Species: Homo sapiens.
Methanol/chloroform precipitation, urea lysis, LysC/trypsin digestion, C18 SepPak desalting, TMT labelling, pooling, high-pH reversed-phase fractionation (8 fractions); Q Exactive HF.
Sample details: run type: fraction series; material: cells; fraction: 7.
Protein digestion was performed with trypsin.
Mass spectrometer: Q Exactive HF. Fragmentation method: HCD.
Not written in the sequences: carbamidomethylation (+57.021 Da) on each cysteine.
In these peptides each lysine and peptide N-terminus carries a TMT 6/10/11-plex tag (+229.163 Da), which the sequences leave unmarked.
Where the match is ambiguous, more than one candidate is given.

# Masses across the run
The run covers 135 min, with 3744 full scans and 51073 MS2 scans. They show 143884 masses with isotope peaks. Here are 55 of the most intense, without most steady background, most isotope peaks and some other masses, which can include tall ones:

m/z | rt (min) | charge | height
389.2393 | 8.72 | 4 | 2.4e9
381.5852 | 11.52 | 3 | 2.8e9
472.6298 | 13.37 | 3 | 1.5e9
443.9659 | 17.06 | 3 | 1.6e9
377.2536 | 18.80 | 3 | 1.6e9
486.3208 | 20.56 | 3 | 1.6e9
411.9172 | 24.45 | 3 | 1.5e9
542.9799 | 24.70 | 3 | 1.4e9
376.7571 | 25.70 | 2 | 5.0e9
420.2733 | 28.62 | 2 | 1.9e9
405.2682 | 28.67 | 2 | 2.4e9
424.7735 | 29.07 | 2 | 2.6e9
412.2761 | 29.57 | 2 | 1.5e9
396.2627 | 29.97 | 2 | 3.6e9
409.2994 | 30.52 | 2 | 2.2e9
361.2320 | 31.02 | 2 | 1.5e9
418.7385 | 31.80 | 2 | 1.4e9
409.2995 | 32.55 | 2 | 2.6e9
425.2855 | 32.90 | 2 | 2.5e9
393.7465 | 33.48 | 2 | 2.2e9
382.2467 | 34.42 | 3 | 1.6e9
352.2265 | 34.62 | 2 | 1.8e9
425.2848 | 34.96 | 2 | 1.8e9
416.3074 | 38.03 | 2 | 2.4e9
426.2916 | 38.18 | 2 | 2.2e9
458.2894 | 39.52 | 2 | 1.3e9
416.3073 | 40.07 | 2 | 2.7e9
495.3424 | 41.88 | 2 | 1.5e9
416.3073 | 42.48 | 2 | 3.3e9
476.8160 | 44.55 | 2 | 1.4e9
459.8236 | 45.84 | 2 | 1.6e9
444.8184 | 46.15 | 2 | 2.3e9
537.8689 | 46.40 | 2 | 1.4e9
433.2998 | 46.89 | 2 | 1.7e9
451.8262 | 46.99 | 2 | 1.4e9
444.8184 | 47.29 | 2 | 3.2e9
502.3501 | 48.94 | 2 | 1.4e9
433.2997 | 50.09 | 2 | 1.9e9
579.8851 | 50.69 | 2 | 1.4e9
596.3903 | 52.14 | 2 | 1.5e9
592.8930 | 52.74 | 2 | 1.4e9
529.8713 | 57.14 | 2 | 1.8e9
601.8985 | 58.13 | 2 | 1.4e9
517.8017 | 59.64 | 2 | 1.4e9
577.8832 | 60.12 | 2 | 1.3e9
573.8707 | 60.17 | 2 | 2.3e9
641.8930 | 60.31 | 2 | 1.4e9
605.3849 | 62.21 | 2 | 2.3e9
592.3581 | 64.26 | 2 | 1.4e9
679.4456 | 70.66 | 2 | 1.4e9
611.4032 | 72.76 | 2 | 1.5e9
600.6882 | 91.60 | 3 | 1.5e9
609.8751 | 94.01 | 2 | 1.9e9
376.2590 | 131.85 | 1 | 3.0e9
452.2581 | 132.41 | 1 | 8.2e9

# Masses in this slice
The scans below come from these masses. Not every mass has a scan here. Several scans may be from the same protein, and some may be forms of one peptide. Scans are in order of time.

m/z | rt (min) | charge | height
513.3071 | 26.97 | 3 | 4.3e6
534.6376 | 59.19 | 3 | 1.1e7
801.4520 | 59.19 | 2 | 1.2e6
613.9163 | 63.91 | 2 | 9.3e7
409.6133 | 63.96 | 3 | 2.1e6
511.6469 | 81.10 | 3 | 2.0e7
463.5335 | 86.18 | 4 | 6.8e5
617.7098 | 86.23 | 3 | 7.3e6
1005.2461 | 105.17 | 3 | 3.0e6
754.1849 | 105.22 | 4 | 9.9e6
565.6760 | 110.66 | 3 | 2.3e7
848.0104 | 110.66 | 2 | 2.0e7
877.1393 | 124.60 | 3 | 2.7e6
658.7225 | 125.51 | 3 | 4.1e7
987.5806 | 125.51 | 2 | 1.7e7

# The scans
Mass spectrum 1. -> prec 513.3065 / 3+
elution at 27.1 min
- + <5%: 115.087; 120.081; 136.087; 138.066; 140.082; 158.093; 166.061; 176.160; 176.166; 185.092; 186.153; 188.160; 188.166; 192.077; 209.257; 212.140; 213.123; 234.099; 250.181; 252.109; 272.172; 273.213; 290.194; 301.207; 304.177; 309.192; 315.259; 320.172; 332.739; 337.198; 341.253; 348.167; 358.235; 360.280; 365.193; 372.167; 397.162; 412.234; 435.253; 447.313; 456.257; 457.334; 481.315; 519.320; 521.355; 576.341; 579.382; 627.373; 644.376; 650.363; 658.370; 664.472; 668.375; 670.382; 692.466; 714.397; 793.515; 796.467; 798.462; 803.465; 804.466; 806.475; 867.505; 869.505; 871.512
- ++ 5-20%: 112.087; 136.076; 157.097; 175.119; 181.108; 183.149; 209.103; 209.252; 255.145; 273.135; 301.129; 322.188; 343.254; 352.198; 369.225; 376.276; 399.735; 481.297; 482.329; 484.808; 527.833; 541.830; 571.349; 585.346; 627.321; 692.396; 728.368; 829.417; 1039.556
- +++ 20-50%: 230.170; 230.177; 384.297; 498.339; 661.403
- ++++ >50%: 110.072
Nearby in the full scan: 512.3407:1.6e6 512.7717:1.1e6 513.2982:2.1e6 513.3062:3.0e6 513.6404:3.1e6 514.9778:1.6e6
Interpretation: IRPITTGNSPPR (99%)
Explained peaks: y1 at 175.119, y2 at 272.172, y3 at 369.225, y4 at 456.257, y6 at 627.321, y7 at 728.368, y8 at 829.417, y10 at 1039.556, b1 at 343.254, b2^2+ at 250.181, b7^2+ at 484.808, b8^2+ at 541.830, b9^2+ at 585.346, y1-NH3 at 158.093, y2-NH3 at 255.145, y3-NH3 at 352.198, b2-NH3 at 482.329, b3-NH3 at 579.382, b3-NH3^2+ at 290.194, b4-NH3 at 692.466, b5-NH3 at 793.515, b9-H2O^2+ at 576.341, a1 at 315.259, imm R-NH3 at 112.087, intact tag at 230.170

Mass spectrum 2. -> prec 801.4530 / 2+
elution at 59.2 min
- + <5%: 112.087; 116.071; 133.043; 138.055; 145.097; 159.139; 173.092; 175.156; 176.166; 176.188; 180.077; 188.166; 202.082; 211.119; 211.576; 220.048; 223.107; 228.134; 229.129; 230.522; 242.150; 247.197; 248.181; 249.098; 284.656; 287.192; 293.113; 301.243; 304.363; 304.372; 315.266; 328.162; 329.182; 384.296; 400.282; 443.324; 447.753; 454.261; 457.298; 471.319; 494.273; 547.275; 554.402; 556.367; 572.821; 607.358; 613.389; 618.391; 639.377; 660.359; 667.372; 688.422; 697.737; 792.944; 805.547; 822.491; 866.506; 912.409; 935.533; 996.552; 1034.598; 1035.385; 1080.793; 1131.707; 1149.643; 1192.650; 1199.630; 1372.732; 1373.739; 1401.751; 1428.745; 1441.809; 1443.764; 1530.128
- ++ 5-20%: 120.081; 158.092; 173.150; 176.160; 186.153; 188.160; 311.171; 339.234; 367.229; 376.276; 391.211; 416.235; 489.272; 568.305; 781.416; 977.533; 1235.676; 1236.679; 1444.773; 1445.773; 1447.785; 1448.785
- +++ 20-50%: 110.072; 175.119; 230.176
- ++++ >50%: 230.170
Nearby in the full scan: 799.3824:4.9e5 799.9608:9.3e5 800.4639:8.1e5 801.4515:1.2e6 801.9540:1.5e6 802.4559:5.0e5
Interpretation: HSNVNLTIFTAR (99%)
Explained peaks: y1 at 175.119, y4 at 494.273, y5 at 607.358, y8 at 935.533, y9 at 1034.598, y11 at 1235.676, b1 at 367.229, b2 at 454.261, b3 at 568.305, b4 at 667.372, b5 at 781.416, b6^2+ at 447.753, y1-NH3 at 158.092, y2-NH3 at 229.129, b7-H2O at 977.533, b7-H2O^2+ at 489.272, a1 at 339.234, a4 at 639.377, p-NH3^2+ at 792.944, int NLT-H2O at 311.171, int NVN at 328.162, int NLT at 329.182, imm H at 110.072, imm R-NH3 at 112.087, imm F at 120.081, intact tag at 230.170, y11 isotope at 1236.679

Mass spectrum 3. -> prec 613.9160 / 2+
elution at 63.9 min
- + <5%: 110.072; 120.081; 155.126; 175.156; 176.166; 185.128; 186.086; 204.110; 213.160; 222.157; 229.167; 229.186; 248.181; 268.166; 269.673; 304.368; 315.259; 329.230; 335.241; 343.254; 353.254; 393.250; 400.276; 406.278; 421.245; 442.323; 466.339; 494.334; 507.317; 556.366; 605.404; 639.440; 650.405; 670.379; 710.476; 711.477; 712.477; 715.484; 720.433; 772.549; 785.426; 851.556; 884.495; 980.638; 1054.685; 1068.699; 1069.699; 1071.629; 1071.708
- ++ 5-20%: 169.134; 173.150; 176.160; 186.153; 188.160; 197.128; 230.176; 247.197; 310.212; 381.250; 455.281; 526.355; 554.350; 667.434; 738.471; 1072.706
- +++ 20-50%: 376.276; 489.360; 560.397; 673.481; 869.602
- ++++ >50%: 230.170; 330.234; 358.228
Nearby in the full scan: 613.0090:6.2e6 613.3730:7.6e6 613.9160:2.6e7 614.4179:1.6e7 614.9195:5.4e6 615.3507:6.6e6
Interpretation: QPVLAIK (99%)
Explained peaks: y1 at 376.276, y2 at 489.360, y3 at 560.397, y4 at 673.481, y5 at 772.549, y6 at 869.602, b1 at 358.228, b2 at 455.281, b3 at 554.350, b4 at 667.434, b5 at 738.471, b6 at 851.556, b4-NH3 at 650.405, a1 at 330.234, a3 at 526.355, a4 at 639.440, a5 at 710.476, p-NH3^2+ at 605.404, int PV-CO at 169.134, int LA at 185.128, int PV at 197.128, int VL at 213.160, int PVL at 310.212, int PVLA at 381.250, int PVLAI at 494.334, intact tag at 230.170

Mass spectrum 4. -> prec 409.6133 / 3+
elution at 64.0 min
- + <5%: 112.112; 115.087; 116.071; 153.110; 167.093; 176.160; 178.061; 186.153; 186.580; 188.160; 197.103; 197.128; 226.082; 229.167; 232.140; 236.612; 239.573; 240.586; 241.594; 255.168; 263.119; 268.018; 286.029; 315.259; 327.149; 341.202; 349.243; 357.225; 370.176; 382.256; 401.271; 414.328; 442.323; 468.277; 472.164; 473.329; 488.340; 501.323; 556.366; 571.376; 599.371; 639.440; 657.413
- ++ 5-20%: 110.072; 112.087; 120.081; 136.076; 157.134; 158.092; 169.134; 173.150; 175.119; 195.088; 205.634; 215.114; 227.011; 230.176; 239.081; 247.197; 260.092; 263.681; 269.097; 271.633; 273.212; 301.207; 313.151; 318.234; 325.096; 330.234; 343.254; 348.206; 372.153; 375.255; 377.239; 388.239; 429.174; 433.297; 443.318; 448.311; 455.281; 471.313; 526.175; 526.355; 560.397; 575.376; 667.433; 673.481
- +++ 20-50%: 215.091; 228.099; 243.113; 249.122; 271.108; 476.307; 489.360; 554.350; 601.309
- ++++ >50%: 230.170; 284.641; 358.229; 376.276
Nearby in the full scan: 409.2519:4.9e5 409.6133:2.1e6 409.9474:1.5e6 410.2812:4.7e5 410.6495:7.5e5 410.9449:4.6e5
Same neutral mass as scan 3, at another charge and at about the same time. The peaks in common include that scan's b1, b2, b3, b4, y1, y2, y3 and y4.
Interpretation: QPVLAIK (98%)
Explained peaks: y1 at 376.276, y2 at 489.360, y3 at 560.397, y4 at 673.481, b1 at 358.229, b2 at 455.281, b3 at 554.350, b4 at 667.433, a1 at 330.234, a3 at 526.355, a4 at 639.440, intact tag at 230.170

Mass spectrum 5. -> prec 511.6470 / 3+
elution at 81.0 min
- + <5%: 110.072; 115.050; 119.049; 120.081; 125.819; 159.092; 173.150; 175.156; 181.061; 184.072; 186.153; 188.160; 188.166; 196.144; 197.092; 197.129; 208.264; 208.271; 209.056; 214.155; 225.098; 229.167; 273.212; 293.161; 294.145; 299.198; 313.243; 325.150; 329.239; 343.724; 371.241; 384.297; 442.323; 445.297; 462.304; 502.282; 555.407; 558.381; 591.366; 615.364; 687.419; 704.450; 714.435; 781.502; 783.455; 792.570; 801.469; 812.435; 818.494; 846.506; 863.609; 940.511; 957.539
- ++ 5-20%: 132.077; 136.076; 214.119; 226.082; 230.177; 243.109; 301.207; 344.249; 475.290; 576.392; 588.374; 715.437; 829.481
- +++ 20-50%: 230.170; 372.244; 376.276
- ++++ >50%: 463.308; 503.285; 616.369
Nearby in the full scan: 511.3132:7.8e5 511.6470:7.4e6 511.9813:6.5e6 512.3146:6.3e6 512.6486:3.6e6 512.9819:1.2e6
Interpretation: AAMIVNQLSK (99%)
Explained peaks: y1 at 376.276, y2 at 463.308, y3 at 576.392, y4 at 704.450, y5 at 818.494, b1 at 301.207, b2 at 372.244, b3 at 503.285, b4 at 616.369, b5 at 715.437, b6 at 829.481, b7 at 957.539, y2-H2O at 445.297, y3-H2O at 558.381, y4-NH3 at 687.419, y4-H2O^2+ at 343.724, y5-NH3 at 801.469, b7-NH3 at 940.511, a1 at 273.212, a2 at 344.249, a3 at 475.290, a4 at 588.374, int VN at 214.119, int NQ at 243.109, intact tag at 230.170

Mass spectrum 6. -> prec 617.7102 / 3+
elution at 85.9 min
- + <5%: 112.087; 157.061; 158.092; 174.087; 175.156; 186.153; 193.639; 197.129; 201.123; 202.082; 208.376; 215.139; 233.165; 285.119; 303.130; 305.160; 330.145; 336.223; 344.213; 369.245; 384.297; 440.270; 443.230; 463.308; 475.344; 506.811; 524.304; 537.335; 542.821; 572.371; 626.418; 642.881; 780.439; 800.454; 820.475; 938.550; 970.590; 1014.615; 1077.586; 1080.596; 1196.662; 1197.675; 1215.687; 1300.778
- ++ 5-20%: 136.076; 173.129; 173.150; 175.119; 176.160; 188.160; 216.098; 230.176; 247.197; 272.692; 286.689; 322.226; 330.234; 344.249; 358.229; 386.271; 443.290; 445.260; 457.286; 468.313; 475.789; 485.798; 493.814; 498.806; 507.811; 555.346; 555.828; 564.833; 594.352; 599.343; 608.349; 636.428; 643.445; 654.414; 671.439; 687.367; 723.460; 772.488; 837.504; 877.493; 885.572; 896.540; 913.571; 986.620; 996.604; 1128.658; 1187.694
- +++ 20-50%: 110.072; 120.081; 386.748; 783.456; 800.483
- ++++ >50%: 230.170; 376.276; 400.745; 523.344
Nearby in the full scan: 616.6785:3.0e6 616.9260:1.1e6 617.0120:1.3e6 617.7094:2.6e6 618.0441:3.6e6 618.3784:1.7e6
Interpretation: RVSVELTNSLFK (99%)
Explained peaks: y1 at 376.276, y2 at 523.344, y3 at 636.428, y4 at 723.460, y5 at 837.504, y6 at 938.550, b1 at 386.271, b1^2+ at 193.639, b3 at 572.371, b3^2+ at 286.689, b4 at 671.439, b4^2+ at 336.223, b5 at 800.483, b5^2+ at 400.745, b6 at 913.571, b6^2+ at 457.286, b7 at 1014.615, b7^2+ at 507.811, b8 at 1128.658, b8^2+ at 564.833, b9 at 1215.687, b9^2+ at 608.349, y5-NH3 at 820.475, b2-NH3 at 468.313, b3-NH3 at 555.346, b4-NH3 at 654.414, b5-NH3 at 783.456, b6-NH3 at 896.540, b7-H2O at 996.604, b7-H2O^2+ at 498.806, b8-H2O^2+ at 555.828, b9-H2O at 1197.675, b9-H2O^2+ at 599.343, a4 at 643.445, a5 at 772.488, a6 at 885.572, a7 at 986.620, a9 at 1187.694, int SL-CO at 173.129, int NS-CO at 174.087, int LT-H2O at 197.129, int SL at 201.123, int NS at 202.082, int LT at 215.139, int TN at 216.098, int TNS-H2O at 285.119, int TNS at 303.130, imm R-NH3 at 112.087, imm F at 120.081, intact tag at 230.170

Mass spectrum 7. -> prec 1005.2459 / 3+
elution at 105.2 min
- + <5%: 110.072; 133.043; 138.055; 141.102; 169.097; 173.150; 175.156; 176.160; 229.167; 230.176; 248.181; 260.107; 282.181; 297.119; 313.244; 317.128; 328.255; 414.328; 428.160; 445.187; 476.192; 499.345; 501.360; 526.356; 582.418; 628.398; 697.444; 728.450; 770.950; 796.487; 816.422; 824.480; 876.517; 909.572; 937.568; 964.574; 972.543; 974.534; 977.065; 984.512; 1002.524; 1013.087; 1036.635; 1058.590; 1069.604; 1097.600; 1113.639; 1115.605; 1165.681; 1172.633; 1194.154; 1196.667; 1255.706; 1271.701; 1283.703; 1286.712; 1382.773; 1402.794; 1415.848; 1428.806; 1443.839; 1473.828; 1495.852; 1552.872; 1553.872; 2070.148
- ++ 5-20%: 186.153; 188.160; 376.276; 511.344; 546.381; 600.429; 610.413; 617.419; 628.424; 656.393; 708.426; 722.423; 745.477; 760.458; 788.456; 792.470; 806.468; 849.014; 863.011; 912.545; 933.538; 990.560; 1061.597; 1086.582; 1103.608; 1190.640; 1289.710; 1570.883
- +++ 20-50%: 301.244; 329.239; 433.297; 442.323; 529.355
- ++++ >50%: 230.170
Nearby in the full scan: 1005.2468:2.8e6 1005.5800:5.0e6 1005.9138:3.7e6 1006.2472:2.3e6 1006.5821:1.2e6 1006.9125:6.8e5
Interpretation: VLSVCPSNKPAIVEAGGMQALGK (99%)
Explained peaks: y1 at 376.276, y2 at 433.297, y3 at 546.381, y4 at 617.419, y5 at 745.477, y6 at 876.517, y7 at 933.538, y8 at 990.560, y9 at 1061.597, y10 at 1190.640, y11 at 1289.710, y12 at 1402.794, y13 at 1473.828, y14 at 1570.883, y15^2+ at 964.574, y18^2+ at 1113.639, y21^2+ at 1286.712, b1 at 329.239, b2 at 442.323, b3 at 529.355, b4 at 628.424, b5 at 788.456, b7 at 972.543, b8 at 1086.582, b9 at 1443.839, b9^2+ at 722.423, b10^2+ at 770.950, b11^2+ at 806.468, b12^2+ at 863.011, b13^2+ at 912.545, b14^2+ at 977.065, b17^2+ at 1069.604, y5-NH3 at 728.450, y10-H2O at 1172.633, y11-H2O at 1271.701, y14-H2O at 1552.872, y16-NH3^2+ at 1013.087, b3-H2O at 511.344, b4-H2O at 610.413, a1 at 301.244, a2 at 414.328, a3 at 501.360, a4 at 600.429, a5 at 760.458, a8 at 1058.590, a9 at 1415.848, int PA-CO at 141.102, int PA at 169.097, int VC at 260.107, int PAI at 282.181, int GMQ at 317.128, int KPA at 526.356, int PSNK at 656.393, int PSNKPA at 824.480, imm C(cam) at 133.043, intact tag at 230.170, y14-H2O isotope at 1553.872

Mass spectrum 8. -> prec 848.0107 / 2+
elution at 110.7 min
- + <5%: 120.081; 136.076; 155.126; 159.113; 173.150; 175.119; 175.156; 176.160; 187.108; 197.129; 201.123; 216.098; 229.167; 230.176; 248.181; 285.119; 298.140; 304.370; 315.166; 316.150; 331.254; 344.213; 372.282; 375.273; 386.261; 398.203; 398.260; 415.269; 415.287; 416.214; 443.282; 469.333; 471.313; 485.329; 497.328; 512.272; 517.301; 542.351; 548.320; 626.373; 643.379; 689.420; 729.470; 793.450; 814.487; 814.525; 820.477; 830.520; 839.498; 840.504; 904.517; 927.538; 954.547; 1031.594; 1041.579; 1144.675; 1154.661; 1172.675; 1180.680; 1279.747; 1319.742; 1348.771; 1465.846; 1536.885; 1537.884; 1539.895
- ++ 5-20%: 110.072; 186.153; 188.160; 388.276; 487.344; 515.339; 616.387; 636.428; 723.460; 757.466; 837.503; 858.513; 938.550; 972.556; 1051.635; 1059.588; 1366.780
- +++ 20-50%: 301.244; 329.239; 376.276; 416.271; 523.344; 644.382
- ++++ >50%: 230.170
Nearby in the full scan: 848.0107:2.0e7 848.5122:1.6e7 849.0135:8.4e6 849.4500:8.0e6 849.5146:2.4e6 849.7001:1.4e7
Compared with scan 6, the neutral mass is about 156.10 Da lighter. Shared peaks include that scan's y1, y2, y3, y4, y5 and y6. Shifted by that mass: scan 6's b3 to 416.271 (b2 here), b4 to 515.339 (b3 here), b5 to 644.382 (b4 here), b6 to 757.466 (b5 here), b7 to 858.513 (b6 here).
Interpretation: VSVELTNSLFK (99%)
Explained peaks: y1 at 376.276, y2 at 523.344, y3 at 636.428, y4 at 723.460, y5 at 837.503, y6 at 938.550, y7 at 1051.635, y8 at 1180.680, y9 at 1279.747, y10 at 1366.780, b1 at 329.239, b2 at 416.271, b3 at 515.339, b4 at 644.382, b5 at 757.466, b6 at 858.513, b7 at 972.556, b8 at 1059.588, b9 at 1172.675, b10 at 1319.742, y5-NH3 at 820.477, y10-H2O at 1348.771, b2-H2O at 398.260, b3-H2O at 497.328, b4-H2O at 626.373, b6-H2O at 840.504, b7-H2O at 954.547, b8-H2O at 1041.579, b9-H2O at 1154.661, a1 at 301.244, a2 at 388.276, a3 at 487.344, a4 at 616.387, a5 at 729.470, a6 at 830.520, a8 at 1031.594, a9 at 1144.675, p-NH3^2+ at 839.498, int SV-CO at 159.113, int SV at 187.108, int SL at 201.123, int TN at 216.098, int SVE-H2O at 298.140, int NSL at 315.166, int SVE at 316.150, int LTNS at 416.214, imm F at 120.081, intact tag at 230.170

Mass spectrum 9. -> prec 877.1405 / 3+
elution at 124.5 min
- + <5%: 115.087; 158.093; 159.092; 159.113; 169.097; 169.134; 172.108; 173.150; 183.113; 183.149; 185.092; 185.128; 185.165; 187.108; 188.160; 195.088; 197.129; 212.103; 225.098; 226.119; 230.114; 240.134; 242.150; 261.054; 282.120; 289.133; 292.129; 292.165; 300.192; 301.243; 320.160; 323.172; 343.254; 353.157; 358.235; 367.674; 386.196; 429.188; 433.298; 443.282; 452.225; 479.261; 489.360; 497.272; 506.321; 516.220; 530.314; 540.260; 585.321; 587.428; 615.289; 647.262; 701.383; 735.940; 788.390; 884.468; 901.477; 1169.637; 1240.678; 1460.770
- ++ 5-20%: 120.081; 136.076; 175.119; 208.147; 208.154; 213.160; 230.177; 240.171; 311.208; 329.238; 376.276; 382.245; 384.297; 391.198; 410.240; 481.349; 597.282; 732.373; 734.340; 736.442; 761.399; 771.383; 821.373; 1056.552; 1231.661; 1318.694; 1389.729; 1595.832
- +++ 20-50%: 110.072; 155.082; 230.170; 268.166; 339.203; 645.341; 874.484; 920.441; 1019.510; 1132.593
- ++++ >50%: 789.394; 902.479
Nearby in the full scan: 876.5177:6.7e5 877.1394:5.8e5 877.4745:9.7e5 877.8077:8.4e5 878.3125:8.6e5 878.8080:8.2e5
Interpretation: VNSDSGIPGLAASVLVVSHGAYMR (99%)
Explained peaks: y1 at 175.119, y4 at 540.260, y5 at 597.282, y6 at 734.340, y6^2+ at 367.674, y7 at 821.373, y8 at 920.441, y9 at 1019.510, y10 at 1132.593, y11 at 1231.661, y12 at 1318.694, y13 at 1389.729, y14 at 1460.770, b1 at 329.238, b2 at 443.282, b3 at 530.314, b4 at 645.341, b5 at 732.373, b6 at 789.394, b7 at 902.479, b9 at 1056.552, b10 at 1169.637, b11 at 1240.678, y1-NH3 at 158.093, y2-NH3 at 289.133, b6-H2O at 771.383, b7-H2O at 884.468, a1 at 301.243, a6 at 761.399, a7 at 874.484, int PG at 155.082, int SV-CO at 159.113, int SV-H2O at 169.097, int LA at 185.128, int VL-CO at 185.165, int SV at 187.108, int HG at 195.088, int AAS-H2O at 212.103, int VL at 213.160, int SH at 225.098, int AAS at 230.114, int GLA at 242.150, int GIP at 268.166, int SHG at 282.120, int GAY at 292.129, int SVL at 300.192, int PGLA at 339.203, int SHGA at 353.157, int PGLAA at 410.240, int HGAY at 429.188, int PGLAAS at 497.272, imm H at 110.072, imm Y at 136.076, intact tag at 230.170

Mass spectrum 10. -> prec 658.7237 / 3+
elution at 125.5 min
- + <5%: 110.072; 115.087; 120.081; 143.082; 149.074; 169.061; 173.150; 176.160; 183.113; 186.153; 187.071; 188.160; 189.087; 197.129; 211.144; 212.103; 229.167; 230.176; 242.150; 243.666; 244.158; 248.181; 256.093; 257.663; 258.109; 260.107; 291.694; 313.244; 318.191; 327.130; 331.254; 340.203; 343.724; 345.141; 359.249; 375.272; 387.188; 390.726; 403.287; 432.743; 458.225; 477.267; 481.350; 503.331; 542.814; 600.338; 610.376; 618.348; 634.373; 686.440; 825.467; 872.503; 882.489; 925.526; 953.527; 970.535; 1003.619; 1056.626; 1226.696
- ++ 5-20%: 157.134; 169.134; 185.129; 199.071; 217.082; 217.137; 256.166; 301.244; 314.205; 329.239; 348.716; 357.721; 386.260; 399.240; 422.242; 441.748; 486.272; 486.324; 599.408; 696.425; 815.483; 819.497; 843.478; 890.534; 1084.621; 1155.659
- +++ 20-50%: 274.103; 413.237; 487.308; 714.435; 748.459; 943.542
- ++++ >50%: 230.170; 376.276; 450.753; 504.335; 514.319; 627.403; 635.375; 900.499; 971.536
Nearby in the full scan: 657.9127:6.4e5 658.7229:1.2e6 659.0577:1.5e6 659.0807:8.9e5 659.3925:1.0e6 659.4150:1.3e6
Interpretation: VGQLSEGAIAAIMQK (99%)
Explained peaks: y1 at 376.276, y2 at 504.335, y3 at 635.375, y3^2+ at 318.191, y4 at 748.459, y5 at 819.497, y6 at 890.534, y7 at 1003.619, b1 at 329.239, b2 at 386.260, b3 at 514.319, b4 at 627.403, b5 at 714.435, b6 at 843.478, b7 at 900.499, b8 at 971.536, b9 at 1084.621, b10 at 1155.659, b11 at 1226.696, y1-NH3 at 359.249, y2-NH3 at 487.308, y2-NH3^2+ at 244.158, y3-NH3 at 618.348, b4-NH3 at 610.376, b5-H2O at 696.425, b6-H2O at 825.467, b7-H2O at 882.489, b8-H2O at 953.527, a1 at 301.244, a3 at 486.324, a4 at 599.408, a5 at 686.440, a6 at 815.483, a7 at 872.503, a8 at 943.542, a9 at 1056.626, int AA-CO at 115.087, int AA at 143.082, int AI-CO at 157.134, int EG-H2O at 169.061, int AI at 185.129, int EG at 187.071, int SE-CO at 189.087, int SE-H2O at 199.071, int SE at 217.082, int QL at 242.150, int SEG-H2O at 256.093, int AIA at 256.166, int EGA at 258.109, int MQ at 260.107, int SEG at 274.103, int SEGA at 345.141, int LSEG at 387.188, int QLSE at 458.225, intact tag at 230.170

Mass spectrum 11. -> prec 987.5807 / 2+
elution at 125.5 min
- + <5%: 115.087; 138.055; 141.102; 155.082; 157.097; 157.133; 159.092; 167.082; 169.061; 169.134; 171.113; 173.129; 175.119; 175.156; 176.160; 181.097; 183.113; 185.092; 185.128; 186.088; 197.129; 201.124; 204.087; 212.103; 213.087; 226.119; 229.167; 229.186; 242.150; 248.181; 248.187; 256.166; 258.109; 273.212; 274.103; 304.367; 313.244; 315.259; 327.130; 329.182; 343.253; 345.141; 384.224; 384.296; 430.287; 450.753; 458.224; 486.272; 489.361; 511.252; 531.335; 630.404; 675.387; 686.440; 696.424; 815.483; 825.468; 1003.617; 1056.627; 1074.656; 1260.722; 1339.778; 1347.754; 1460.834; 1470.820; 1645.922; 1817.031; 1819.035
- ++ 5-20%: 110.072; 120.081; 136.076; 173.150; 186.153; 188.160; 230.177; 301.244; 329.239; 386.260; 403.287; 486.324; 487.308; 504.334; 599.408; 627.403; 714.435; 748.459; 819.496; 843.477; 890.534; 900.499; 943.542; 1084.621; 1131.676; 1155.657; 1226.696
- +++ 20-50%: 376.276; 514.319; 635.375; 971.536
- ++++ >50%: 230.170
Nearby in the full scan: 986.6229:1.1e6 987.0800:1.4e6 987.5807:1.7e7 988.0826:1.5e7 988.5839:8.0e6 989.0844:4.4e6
The same neutral mass as scan 10, at another charge and at about the same time. Shared peaks include that scan's b11, y1, y2, y3, y4, y5, y6 and y7.
Interpretation: VGQLSEGAIAAIMQK (99%)
Explained peaks: y1 at 376.276, y2 at 504.334, y3 at 635.375, y4 at 748.459, y5 at 819.496, y6 at 890.534, y7 at 1003.617, y8 at 1074.656, y9 at 1131.676, y10 at 1260.722, y11 at 1347.754, y12 at 1460.834, y14 at 1645.922, b1 at 329.239, b2 at 386.260, b3 at 514.319, b4 at 627.403, b5 at 714.435, b6 at 843.477, b7 at 900.499, b8 at 971.536, b9 at 1084.621, b10 at 1155.657, b11 at 1226.696, b12 at 1339.778, b13 at 1470.820, y2-NH3 at 487.308, b5-H2O at 696.424, b6-H2O at 825.468, a1 at 301.244, a3 at 486.324, a4 at 599.408, a5 at 686.440, a6 at 815.483, a8 at 943.542, a9 at 1056.627, int AI-CO at 157.133, int LS-CO at 173.129, int LS-H2O at 183.113, int AI at 185.128, int GQ at 186.088, int LS at 201.124, int QL at 242.150, int AIA at 256.166, int EGA at 258.109, int SEG at 274.103, int QLS at 329.182, int SEGA at 345.141, int QLSE at 458.224, intact tag at 230.170

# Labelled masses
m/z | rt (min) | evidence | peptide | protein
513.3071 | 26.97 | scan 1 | IRPITTGNSPPR | RPA1
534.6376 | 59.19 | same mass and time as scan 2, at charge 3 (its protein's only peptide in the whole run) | HSNVNLTIFTAR | APOBEC3D (or a close relative) (rests on one peptide)
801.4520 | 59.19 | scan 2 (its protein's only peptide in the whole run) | HSNVNLTIFTAR | APOBEC3D (or a close relative) (rests on one peptide)
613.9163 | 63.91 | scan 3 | QPVLAIK | RPA1
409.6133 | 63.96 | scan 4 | QPVLAIK | RPA1
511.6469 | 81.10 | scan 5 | AAMIVNQLSK | JUP
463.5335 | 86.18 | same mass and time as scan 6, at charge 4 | RVSVELTNSLFK | JUP
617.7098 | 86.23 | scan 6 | RVSVELTNSLFK | JUP
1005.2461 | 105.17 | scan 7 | VLSVCPSNKPAIVEAGGMQALGK | JUP
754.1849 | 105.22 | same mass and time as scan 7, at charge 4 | VLSVCPSNKPAIVEAGGMQALGK | JUP
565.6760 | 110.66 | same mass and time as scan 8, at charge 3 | VSVELTNSLFK | JUP
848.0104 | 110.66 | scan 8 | VSVELTNSLFK | JUP
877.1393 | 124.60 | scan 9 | VNSDSGIPGLAASVLVVSHGAYMR | TIGAR
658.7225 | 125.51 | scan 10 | VGQLSEGAIAAIMQK | RPA1
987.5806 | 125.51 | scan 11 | VGQLSEGAIAAIMQK | RPA1

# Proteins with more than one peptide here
- Scans 1, 3, 4, 10 and 11: 3 peptides of Replication protein A 70 kDa DNA-binding subunit (RPA1, P27694). These scans cover residues 2-16, 30-41 and 373-379 of its 616 residues.
- Scans 5, 6, 7 and 8: 4 peptides of Junction plakoglobin (JUP, P14923). These scans cover residues 162-171, 337-359 and 663-674 of its 745 residues.